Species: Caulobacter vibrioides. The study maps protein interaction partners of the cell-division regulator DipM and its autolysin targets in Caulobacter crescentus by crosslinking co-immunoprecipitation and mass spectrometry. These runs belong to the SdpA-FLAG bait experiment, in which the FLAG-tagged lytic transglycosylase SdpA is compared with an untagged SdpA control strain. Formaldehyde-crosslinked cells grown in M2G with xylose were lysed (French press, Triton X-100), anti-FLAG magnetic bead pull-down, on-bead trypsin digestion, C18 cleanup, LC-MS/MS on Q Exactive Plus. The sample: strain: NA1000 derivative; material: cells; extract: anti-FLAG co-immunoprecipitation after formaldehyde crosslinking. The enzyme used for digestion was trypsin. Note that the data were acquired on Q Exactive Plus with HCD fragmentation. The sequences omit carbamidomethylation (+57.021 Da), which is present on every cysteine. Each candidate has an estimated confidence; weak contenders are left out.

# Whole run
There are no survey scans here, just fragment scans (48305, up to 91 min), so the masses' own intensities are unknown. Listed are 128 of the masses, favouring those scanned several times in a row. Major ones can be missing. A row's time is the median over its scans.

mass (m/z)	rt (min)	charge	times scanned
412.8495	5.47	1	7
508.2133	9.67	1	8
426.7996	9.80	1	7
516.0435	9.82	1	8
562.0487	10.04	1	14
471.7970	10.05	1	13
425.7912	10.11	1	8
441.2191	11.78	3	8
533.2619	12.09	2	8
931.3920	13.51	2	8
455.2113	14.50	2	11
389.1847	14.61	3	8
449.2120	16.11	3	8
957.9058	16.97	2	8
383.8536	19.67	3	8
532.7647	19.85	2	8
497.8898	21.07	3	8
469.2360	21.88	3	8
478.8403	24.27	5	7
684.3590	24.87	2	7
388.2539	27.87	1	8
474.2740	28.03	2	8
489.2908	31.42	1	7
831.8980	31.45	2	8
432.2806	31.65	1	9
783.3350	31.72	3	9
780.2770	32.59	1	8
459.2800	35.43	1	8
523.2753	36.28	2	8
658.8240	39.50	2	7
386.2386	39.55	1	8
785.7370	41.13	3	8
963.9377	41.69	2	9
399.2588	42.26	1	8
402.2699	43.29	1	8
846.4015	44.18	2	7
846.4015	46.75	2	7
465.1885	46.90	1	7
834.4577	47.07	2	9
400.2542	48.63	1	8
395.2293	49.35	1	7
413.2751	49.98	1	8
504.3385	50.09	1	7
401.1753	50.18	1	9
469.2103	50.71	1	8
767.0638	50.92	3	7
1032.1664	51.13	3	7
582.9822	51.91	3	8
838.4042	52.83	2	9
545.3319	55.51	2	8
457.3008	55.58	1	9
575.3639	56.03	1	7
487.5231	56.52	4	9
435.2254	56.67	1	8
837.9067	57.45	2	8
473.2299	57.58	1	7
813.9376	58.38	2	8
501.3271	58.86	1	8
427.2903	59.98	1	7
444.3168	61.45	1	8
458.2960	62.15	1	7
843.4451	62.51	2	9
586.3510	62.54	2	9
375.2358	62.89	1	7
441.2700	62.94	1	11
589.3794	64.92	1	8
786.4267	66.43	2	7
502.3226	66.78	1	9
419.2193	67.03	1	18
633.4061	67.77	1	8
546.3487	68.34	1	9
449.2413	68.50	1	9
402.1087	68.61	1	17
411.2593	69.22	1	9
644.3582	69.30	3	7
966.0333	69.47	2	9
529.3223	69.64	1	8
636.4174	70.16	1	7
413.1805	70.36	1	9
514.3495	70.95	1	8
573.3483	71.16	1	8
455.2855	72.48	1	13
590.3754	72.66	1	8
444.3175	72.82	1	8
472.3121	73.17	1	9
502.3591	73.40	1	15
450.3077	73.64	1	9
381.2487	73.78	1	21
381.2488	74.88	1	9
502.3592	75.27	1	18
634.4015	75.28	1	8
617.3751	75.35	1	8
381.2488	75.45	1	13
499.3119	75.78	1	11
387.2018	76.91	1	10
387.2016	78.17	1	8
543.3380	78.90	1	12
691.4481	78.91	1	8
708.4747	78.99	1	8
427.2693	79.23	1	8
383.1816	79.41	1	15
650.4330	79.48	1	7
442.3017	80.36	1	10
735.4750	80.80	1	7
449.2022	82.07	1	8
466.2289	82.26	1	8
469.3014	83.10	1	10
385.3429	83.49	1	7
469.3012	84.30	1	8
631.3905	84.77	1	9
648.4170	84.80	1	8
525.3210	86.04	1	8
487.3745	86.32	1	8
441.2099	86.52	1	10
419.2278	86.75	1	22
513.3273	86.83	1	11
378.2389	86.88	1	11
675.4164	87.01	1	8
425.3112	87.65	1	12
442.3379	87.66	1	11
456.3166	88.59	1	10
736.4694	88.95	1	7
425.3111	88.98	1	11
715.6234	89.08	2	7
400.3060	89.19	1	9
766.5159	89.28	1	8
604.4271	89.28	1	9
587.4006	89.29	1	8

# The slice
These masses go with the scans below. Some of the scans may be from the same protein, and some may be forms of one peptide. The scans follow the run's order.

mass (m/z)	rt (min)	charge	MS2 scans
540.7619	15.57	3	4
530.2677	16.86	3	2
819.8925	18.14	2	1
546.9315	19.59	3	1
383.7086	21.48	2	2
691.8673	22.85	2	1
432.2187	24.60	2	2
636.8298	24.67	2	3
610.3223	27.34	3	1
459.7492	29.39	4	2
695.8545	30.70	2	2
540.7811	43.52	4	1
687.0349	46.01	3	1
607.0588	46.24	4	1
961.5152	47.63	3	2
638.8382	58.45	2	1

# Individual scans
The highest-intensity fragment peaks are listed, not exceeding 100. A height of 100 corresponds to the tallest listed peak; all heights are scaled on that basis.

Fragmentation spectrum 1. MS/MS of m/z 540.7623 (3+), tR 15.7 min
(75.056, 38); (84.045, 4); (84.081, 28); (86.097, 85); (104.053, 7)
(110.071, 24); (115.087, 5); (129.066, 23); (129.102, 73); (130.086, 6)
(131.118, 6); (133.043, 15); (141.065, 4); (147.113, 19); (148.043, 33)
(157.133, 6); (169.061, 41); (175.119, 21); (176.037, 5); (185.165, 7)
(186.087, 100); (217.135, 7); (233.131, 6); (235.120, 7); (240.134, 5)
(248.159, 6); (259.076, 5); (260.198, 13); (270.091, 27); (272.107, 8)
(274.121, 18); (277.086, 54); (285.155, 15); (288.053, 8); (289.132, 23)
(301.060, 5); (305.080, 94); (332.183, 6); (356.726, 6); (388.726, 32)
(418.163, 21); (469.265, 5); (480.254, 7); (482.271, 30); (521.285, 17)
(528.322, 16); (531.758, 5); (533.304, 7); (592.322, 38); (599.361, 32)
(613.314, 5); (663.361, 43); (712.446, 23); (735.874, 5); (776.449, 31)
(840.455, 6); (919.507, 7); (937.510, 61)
Interpretation: unidentified

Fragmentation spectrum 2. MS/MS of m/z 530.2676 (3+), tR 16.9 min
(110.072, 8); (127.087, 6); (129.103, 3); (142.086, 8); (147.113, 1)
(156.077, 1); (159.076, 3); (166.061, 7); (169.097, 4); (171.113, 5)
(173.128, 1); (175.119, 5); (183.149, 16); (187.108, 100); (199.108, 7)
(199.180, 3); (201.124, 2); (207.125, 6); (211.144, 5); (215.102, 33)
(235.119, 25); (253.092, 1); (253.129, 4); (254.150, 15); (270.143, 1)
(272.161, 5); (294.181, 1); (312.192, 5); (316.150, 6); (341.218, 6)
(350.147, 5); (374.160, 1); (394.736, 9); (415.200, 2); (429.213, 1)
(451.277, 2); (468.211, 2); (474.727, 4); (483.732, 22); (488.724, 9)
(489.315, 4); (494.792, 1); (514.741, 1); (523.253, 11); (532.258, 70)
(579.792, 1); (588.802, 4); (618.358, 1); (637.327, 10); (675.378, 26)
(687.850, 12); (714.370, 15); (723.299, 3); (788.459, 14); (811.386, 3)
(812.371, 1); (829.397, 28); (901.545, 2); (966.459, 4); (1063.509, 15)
Interpretation: DVTPIPHN(+0.98)GCRPPK [near certain, 99%]
Peak annotations:
110.072	Imm-H
129.103	y_1-H2O
147.113	y_1
171.113	y_3^2+
173.128	VT-CO internal
183.149	PI-CO internal
187.108	a_2
199.108	TP internal
201.124	VT internal
207.125	PH-CO internal
211.144	PI internal
215.102	b_2
235.119	PH internal
253.092	HN(+0.98) internal
294.181	TPI-H2O internal
312.192	TPI internal
316.150	b_3
341.218	y_3
350.147	PHN(+0.98) internal
374.160	GCR internal
415.200	y_7^2+
429.213	b_8-H2O^2+
483.732	y_8^2+
532.258	y_9^2+
588.802	y_10^2+
637.327	y_11^2+
687.850	y_12^2+
714.370	y_6
723.299	PHN(+0.98)GCR internal
812.371	y_7-NH3
829.397	y_7
966.459	y_8
1063.509	y_9

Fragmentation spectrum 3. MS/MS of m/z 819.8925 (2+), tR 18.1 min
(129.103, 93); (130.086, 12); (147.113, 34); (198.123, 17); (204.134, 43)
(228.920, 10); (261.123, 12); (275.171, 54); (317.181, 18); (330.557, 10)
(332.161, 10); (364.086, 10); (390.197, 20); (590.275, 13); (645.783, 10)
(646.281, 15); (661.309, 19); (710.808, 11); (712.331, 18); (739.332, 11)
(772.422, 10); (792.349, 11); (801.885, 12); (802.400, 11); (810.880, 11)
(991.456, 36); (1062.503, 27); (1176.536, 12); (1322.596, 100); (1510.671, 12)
Interpretation: KSTPYAAQMAAEDAGK [near certain, 99%]
Peak annotations:
129.103	y_1-H2O
130.086	y_1-NH3
147.113	y_1
198.123	b_2-H2O
204.134	y_2
261.123	PY internal
275.171	y_3
317.181	b_3
332.161	PYA internal
390.197	y_4
590.275	y_6
661.309	y_7
712.331	y_14^2+
792.349	y_8
810.880	p-H2O^2+
991.456	y_10
1062.503	y_11
1322.596	y_13
1510.671	y_15

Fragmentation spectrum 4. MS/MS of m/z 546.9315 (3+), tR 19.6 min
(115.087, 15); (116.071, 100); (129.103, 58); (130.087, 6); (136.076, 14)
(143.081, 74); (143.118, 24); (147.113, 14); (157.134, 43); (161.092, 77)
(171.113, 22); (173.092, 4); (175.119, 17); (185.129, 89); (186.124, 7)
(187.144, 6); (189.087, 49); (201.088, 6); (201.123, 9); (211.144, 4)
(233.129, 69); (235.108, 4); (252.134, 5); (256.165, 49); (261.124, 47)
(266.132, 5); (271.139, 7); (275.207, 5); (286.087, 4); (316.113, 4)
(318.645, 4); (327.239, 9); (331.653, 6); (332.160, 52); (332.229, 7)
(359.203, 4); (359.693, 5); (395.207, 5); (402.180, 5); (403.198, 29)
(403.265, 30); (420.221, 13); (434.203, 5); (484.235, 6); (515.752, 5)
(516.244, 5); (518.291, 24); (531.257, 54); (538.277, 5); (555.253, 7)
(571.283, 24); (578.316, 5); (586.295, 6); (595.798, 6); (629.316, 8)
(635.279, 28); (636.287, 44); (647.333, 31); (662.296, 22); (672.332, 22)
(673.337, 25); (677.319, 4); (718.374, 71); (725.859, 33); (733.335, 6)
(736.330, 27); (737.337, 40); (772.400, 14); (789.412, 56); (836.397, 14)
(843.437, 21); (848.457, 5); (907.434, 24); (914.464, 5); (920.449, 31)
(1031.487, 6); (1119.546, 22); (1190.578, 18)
Interpretation: STPYAAQMAAEDAGKK [near certain, 99%]
Peak annotations:
129.103	y_1-H2O
130.087	y_1-NH3
136.076	Imm-Y
147.113	y_1
161.092	a_2
189.087	b_2
271.139	AAQ internal
275.207	y_2
316.113	AED internal
332.160	PYA internal
332.229	y_3
359.693	y_7^2+
395.207	y_8^2+
402.180	AAQM internal
403.198	PYAA internal
403.265	y_4
434.203	YAAQ internal
484.235	y_14^3+
515.752	y_10-H2O^2+
516.244	y_10-NH3^2+
518.291	y_5
531.257	PYAAQ internal
595.798	y_12^2+
629.316	y_6-H2O
647.333	y_6
662.296	PYAAQM internal
677.319	y_13^2+
718.374	y_7
725.859	y_14^2+
789.412	y_8
920.449	y_9
1031.487	y_10-NH3
1119.546	y_11
1190.578	y_12

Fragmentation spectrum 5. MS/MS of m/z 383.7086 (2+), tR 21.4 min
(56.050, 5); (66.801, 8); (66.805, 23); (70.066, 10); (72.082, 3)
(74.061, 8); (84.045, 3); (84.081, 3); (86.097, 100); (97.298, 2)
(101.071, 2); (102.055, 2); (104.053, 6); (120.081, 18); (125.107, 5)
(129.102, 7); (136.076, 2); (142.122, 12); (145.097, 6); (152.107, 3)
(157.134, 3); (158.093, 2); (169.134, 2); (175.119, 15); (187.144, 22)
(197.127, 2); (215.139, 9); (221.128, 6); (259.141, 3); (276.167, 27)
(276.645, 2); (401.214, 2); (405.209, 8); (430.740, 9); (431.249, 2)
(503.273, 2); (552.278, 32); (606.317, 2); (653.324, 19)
Interpretation: TMKATSK [toss-up, 45%]; other [toss-up, 55%]
Peak annotations:
74.061	a_1
84.081	Imm-K-NH3
104.053	Imm-M
129.102	y_1-H2O

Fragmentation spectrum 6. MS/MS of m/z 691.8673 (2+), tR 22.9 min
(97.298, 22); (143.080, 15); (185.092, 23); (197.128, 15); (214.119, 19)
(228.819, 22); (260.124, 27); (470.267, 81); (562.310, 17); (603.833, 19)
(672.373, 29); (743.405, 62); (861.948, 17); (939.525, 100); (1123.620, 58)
Interpretation: TGTPSPVAATEPVR [very likely, 90%]
Peak annotations:
143.080	AA internal
185.092	PS internal
197.128	PV internal
260.124	b_3
470.267	y_9^2+
562.310	y_11^2+
603.833	y_12-H2O^2+
672.373	y_6
743.405	y_7
939.525	y_9
1123.620	y_11

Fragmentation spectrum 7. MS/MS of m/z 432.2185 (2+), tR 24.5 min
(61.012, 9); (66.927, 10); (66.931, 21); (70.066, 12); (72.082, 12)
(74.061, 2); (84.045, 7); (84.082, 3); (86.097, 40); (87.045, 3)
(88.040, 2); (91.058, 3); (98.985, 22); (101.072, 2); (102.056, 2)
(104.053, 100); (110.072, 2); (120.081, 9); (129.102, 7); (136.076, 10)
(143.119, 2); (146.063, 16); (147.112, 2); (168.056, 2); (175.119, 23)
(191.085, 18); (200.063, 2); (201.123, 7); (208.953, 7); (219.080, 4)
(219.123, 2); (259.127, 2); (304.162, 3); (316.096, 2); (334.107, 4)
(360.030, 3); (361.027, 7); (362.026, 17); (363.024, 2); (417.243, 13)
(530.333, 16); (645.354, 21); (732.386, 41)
Interpretation: MSDILER [near certain, 99%]
Peak annotations:
84.045	Imm-E-H2O
86.097	Imm-L/I
88.040	Imm-D
102.056	Imm-E
104.053	Imm-M
175.119	y_1
191.085	a_2
219.080	b_2
304.162	y_2
316.096	b_3-H2O
334.107	b_3
417.243	y_3
530.333	y_4
645.354	y_5
732.386	y_6

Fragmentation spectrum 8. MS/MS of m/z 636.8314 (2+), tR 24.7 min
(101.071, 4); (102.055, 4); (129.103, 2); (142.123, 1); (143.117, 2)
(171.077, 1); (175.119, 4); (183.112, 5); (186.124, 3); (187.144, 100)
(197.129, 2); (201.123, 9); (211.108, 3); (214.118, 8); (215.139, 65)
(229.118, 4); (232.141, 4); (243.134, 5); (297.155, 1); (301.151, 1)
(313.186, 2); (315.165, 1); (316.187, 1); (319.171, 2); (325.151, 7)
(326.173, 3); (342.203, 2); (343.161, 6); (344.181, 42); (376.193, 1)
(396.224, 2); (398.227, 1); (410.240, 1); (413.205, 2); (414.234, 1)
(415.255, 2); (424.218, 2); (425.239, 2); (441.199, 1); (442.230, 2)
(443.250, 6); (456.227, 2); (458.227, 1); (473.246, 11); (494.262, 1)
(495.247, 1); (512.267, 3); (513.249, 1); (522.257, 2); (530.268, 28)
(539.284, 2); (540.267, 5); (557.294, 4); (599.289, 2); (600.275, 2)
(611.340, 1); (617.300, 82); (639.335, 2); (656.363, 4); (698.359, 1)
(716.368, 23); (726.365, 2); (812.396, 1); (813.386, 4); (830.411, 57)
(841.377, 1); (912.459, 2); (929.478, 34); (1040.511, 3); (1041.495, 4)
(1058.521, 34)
Interpretation: TLEVNVSGPGSGR [near certain, 99%]
Peak annotations:
102.055	Imm-E
175.119	y_1
186.124	VN-CO internal
187.144	a_2
197.129	b_2-H2O
201.123	EV-CO internal
211.108	EV-H2O internal
214.118	VN internal
215.139	b_2
229.118	EV internal
232.141	y_2
243.134	LE internal
301.151	NVS internal
313.186	VNV internal
316.187	a_3
319.171	y_3
325.151	EVN-H2O internal
326.173	b_3-H2O
342.203	LEV internal
343.161	EVN internal
344.181	b_3
376.193	y_4
415.255	a_4
425.239	b_4-H2O
442.230	EVNV internal
443.250	b_4
473.246	y_5
530.268	y_6
539.284	b_5-H2O
540.267	b_5-NH3
557.294	b_5
599.289	y_7-H2O
600.275	y_7-NH3
617.300	y_7
639.335	b_6-NH3
656.363	b_6
698.359	y_8-H2O
716.368	y_8
726.365	b_7-NH3
812.396	y_9-H2O
813.386	y_9-NH3
830.411	y_9
912.459	y_10-NH3
929.478	y_10
1040.511	y_11-H2O
1041.495	y_11-NH3
1058.521	y_11

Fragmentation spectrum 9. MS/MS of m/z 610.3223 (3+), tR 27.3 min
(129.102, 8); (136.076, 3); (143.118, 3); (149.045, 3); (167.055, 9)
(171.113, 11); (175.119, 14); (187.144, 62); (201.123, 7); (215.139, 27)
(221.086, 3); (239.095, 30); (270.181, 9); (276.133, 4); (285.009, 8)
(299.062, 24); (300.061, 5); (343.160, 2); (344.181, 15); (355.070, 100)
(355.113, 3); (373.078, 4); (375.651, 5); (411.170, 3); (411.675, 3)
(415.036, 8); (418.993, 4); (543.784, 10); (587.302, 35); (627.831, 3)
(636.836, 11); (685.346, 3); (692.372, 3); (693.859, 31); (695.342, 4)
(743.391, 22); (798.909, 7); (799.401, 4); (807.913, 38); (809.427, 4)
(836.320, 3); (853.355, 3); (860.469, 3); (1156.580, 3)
Against scan 8, this peptide measures about 556.30 Da heavier. Shared peaks include that scan's b_2, b_3 and y_1.
Interpretation: TLEVNVSGPGSGRESALR [very likely, 90%]
Peak annotations:
175.119	y_1
187.144	a_2
215.139	b_2
343.160	EVN internal
344.181	b_3
543.784	y_11^2+
587.302	y_12^2+
627.831	b_13^2+
636.836	y_13^2+
685.346	y_14-NH3^2+
693.859	y_14^2+
743.391	b_7
798.909	y_16-H2O^2+
799.401	y_16-NH3^2+
807.913	y_16^2+
1156.580	y_12-NH3

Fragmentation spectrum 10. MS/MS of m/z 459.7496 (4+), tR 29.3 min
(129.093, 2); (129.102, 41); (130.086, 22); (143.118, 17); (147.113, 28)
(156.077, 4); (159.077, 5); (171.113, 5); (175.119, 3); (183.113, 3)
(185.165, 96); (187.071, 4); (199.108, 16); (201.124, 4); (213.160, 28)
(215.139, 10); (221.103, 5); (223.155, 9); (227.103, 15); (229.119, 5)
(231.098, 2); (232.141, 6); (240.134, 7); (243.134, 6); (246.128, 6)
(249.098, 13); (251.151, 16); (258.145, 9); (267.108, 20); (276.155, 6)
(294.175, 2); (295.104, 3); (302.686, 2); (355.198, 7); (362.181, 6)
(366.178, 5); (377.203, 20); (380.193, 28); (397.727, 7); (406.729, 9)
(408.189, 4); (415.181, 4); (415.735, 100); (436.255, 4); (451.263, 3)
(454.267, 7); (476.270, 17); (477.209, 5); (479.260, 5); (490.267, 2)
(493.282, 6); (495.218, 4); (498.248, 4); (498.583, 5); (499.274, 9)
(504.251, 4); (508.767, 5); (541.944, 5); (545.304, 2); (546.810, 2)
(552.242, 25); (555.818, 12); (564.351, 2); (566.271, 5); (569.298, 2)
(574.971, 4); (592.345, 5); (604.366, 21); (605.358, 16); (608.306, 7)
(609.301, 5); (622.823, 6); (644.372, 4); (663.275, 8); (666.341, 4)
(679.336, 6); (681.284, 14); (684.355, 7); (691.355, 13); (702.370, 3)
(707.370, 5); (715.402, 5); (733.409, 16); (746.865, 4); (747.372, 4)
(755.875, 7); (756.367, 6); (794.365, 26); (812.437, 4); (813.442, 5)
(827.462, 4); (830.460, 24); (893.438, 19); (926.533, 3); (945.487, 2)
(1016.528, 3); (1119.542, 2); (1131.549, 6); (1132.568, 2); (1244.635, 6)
Interpretation: IVIEHLDADPEKVTEK [near certain, 99%]
Peak annotations:
129.102	y_1-H2O
130.086	y_1-NH3
147.113	y_1
159.077	DA-CO internal
183.113	VT-H2O internal
185.165	a_2
187.071	DA internal
199.108	PE-CO internal
201.124	VT internal
213.160	b_2
215.139	IE-CO internal
223.155	HL-CO internal
227.103	PE internal
229.119	LD internal
231.098	TE internal
243.134	IE internal
249.098	EH-H2O internal
251.151	HL internal
258.145	y_2-H2O
267.108	EH internal
276.155	y_2
294.175	y_5-NH3^2+
302.686	y_5^2+
355.198	PEK internal
362.181	IEH-H2O internal
366.178	HLD internal
377.203	y_3
380.193	IEH internal
406.729	y_7-H2O^2+
415.181	LDAD internal
415.735	y_7^2+
454.267	PEKV internal
476.270	y_4
479.260	VIEH internal
495.218	EHLD internal
504.251	y_13^3+
508.767	y_9^2+
541.944	y_14^3+
564.351	a_5
574.971	y_15^3+
592.345	b_5
604.366	y_5
622.823	y_11^2+
684.355	PEKVTE internal
691.355	y_12^2+
715.402	y_6-H2O
733.409	y_6
746.865	y_13-H2O^2+
747.372	y_13-H2O^2+ isotope
755.875	y_13^2+
813.442	y_7-NH3
830.460	y_7
945.487	y_8
1016.528	y_9
1131.549	y_10
1244.635	y_11

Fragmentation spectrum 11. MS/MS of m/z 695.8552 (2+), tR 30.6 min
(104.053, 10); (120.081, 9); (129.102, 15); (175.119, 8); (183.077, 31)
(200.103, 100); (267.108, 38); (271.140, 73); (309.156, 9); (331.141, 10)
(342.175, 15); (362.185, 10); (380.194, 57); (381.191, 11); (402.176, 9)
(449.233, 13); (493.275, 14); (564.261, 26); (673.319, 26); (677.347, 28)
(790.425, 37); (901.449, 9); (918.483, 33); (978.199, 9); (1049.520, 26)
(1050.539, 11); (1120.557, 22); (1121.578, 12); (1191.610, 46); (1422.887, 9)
Interpretation: AQAAMQLIDSGSAK [near certain, 99%]
Peak annotations:
104.053	Imm-M
129.102	y_1-H2O
183.077	b_2-NH3
200.103	b_2
271.140	b_3
331.141	AMQ internal
342.175	b_4
402.176	QAAM internal
449.233	y_5
564.261	y_6
677.347	y_7
790.425	y_8
901.449	y_9-NH3
918.483	y_9
1049.520	y_10
1120.557	y_11
1191.610	y_12

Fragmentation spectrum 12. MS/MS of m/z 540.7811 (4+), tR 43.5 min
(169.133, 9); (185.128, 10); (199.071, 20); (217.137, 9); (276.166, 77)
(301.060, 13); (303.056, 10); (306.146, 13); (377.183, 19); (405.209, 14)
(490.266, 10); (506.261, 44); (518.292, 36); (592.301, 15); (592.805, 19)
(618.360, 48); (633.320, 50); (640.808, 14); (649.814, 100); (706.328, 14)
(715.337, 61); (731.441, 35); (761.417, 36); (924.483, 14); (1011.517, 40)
Interpretation: LKSAFALMDTASYKDIETR [near certain, 99%]
Peak annotations:
185.128	AL internal
276.166	y_2
306.146	SAF internal
377.183	SAFA internal
405.209	y_3
506.261	y_8^2+
518.292	y_4
592.301	y_10^2+
592.805	y_10^2+ isotope
618.360	b_6
633.320	y_5
640.808	y_11-H2O^2+
649.814	y_11^2+
706.328	y_12-H2O^2+
715.337	y_12^2+
731.441	b_7
761.417	y_6
924.483	y_7
1011.517	y_8

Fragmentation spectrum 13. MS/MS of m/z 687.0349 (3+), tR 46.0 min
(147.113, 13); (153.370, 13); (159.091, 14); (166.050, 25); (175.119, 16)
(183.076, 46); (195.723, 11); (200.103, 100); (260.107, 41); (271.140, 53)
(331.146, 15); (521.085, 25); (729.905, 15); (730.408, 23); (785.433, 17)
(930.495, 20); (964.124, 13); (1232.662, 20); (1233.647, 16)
Compared with scan 11, this peptide measures about 668.39 Da heavier. Shared peaks include that scan's b_2 and b_3. Shifted by that mass: that scan's y_6 to 1232.662 (y_13 here).
Interpretation: AQAAMQLIDSGSAKDLAAAVK [very likely, 90%]
Peak annotations:
147.113	y_1
183.076	b_2-NH3
200.103	b_2
260.107	MQ internal
271.140	b_3
331.146	AMQ internal
729.905	y_15^2+
730.408	y_15^2+ isotope
785.433	y_16-NH3^2+
930.495	y_19^2+
1232.662	y_13

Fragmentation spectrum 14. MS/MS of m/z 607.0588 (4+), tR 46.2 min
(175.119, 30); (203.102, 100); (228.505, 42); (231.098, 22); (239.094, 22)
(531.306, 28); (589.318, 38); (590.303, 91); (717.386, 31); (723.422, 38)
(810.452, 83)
Interpretation: TEDGQDTLHATAYVLSQGHLIR [toss-up, 60%]; other [toss-up, 40%]
Peak annotations:
175.119	y_1
203.102	a_2
231.098	b_2
723.422	y_6
810.452	y_7

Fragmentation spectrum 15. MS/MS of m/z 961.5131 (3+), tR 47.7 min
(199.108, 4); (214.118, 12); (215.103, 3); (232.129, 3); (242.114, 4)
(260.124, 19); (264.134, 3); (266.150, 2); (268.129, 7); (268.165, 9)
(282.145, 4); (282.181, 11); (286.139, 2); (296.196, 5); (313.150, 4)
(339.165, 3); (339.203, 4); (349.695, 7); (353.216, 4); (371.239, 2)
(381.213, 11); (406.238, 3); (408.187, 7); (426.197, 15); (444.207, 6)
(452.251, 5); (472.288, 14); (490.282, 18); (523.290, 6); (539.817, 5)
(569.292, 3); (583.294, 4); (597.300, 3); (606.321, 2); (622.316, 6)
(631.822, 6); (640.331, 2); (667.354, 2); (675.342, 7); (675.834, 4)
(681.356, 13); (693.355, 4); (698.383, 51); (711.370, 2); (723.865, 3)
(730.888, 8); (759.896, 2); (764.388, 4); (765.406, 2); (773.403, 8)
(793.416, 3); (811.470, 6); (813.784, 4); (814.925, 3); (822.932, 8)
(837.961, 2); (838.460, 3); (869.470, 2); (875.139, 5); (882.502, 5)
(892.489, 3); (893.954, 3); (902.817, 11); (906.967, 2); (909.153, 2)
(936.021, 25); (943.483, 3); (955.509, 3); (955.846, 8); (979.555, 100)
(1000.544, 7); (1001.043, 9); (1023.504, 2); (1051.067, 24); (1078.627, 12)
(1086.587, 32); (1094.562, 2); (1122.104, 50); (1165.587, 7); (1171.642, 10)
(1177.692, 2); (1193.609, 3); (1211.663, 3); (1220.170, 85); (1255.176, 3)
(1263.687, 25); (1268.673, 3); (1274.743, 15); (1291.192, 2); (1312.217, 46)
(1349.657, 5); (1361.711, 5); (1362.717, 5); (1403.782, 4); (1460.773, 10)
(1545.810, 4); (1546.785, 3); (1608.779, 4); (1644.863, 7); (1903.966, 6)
Compared with scan 6, this peptide measures about 1499.80 Da heavier. Recurring here: that scan's b_3. Moved by the same mass, divided by the ion's charge: scan 6's y_9^2+ to 1220.170 (y_23^2+ here), y_11^2+ to 1312.217 (y_25^2+ here).
Interpretation: TGTPSPVAATEPVRDEPVVPAIPETPVR [near certain, 99%]
Peak annotations:
199.108	TP internal
232.129	a_3
242.114	b_3-H2O
260.124	b_3
264.134	PSP-H2O internal
268.129	TPS-H2O internal
268.165	PVA internal
282.145	PSP internal
282.181	PAI internal
286.139	TPS internal
296.196	PVV internal
339.165	b_4-H2O
339.203	PVAA internal
349.695	y_6^2+
371.239	y_3
381.213	PSPV internal
406.238	y_7^2+
426.197	b_5-H2O
444.207	b_5
452.251	PSPVA internal
472.288	y_4
490.282	y_9^2+
523.290	PSPVAA internal
539.817	y_10^2+
569.292	PVAATE internal
597.300	PVRDE internal
622.316	b_7-H2O
640.331	b_7
681.356	y_6-NH3
693.355	b_8-H2O
698.383	y_6
711.370	b_8
764.388	b_9-H2O
811.470	y_7
837.961	y_15^2+
838.460	y_15^2+ isotope
875.139	y_25^3+
882.502	y_8
893.954	b_18-H2O^2+
936.021	y_17^2+
943.483	b_19-H2O^2+
955.509	p-H2O^3+
955.846	p-NH3^3+
979.555	y_9
1000.544	y_18^2+
1001.043	y_18^2+ isotope
1051.067	y_19^2+
1078.627	y_10
1086.587	y_20^2+
1122.104	y_21^2+
1171.642	y_22^2+
1177.692	y_11
1211.663	y_23-NH3^2+
1220.170	y_23^2+
1255.176	y_24-NH3^2+
1263.687	y_24^2+
1274.743	y_12
1312.217	y_25^2+
1362.717	y_26^2+
1403.782	y_13
1608.779	b_16
1903.966	b_19

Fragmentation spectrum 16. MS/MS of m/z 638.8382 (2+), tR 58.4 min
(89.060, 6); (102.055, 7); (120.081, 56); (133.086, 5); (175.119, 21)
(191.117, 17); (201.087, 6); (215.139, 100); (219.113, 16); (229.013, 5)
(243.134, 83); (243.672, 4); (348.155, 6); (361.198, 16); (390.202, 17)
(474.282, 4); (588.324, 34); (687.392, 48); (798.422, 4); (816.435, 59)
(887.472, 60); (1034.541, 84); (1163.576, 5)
Interpretation: LEFAEVNLWR [near certain, 99%]
Peak annotations:
102.055	Imm-E
120.081	Imm-F
175.119	y_1
191.117	FA-CO internal
201.087	AE internal
215.139	a_2
219.113	FA internal
243.134	b_2
348.155	EFA internal
361.198	y_2
390.202	b_3
474.282	y_3
588.324	y_4
687.392	y_5
798.422	y_6-H2O
816.435	y_6
887.472	y_7
1034.541	y_8
1163.576	y_9

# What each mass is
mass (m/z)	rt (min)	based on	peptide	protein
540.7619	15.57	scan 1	not assigned	-
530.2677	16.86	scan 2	DVTPIPHN(+0.98)GCRPPK	rpsK
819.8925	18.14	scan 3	KSTPYAAQMAAEDAGK	rpsK
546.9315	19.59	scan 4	STPYAAQMAAEDAGKK	rpsK
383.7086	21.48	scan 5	TMKATSK (only a guess)	Uncharacterized protein (A0A0H3C679), if the peptide is right
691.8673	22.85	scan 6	TGTPSPVAATEPVR	nuoD
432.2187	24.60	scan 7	MSDILER	acpP
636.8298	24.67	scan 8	TLEVNVSGPGSGR	rpsK
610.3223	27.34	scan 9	TLEVNVSGPGSGRESALR	rpsK
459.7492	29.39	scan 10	IVIEHLDADPEKVTEK	acpP
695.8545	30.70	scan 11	AQAAMQLIDSGSAK	Conserved hypothetical membrane protein (A0A0H3C8N5)
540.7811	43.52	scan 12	LKSAFALMDTASYKDIETR	Conserved hypothetical membrane protein (A0A0H3C8N5)
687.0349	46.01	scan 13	AQAAMQLIDSGSAKDLAAAVK	Conserved hypothetical membrane protein (A0A0H3C8N5)
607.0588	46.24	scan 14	TEDGQDTLHATAYVLSQGHLIR (uncertain)	Endonuclease (A0A0H3C426), if the peptide is right
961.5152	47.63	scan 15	TGTPSPVAATEPVRDEPVVPAIPETPVR	nuoD
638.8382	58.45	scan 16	LEFAEVNLWR	rplO

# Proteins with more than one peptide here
- Scans 2, 3, 4, 8 and 9: 5 peptides of Small ribosomal subunit protein uS11 (rpsK, B8H4F7). These scans cover residues 57-73, 81-98 and 112-125 of its 129 residues.
- Scans 6 and 15: 2 peptides of NADH-quinone oxidoreductase subunit D (nuoD, A0A0H3C9C5). These scans cover residues 2-29 of its 416 residues.
- Scans 7 and 10: 2 peptides of Acyl carrier protein (acpP, B8GVP4). These scans cover residues 1-7 and 11-26 of its 78 residues.
- Scans 11, 12 and 13: 3 peptides of Conserved hypothetical membrane protein (CCNA_01724, A0A0H3C8N5). These scans cover residues 133-151 and 206-226 of its 250 residues.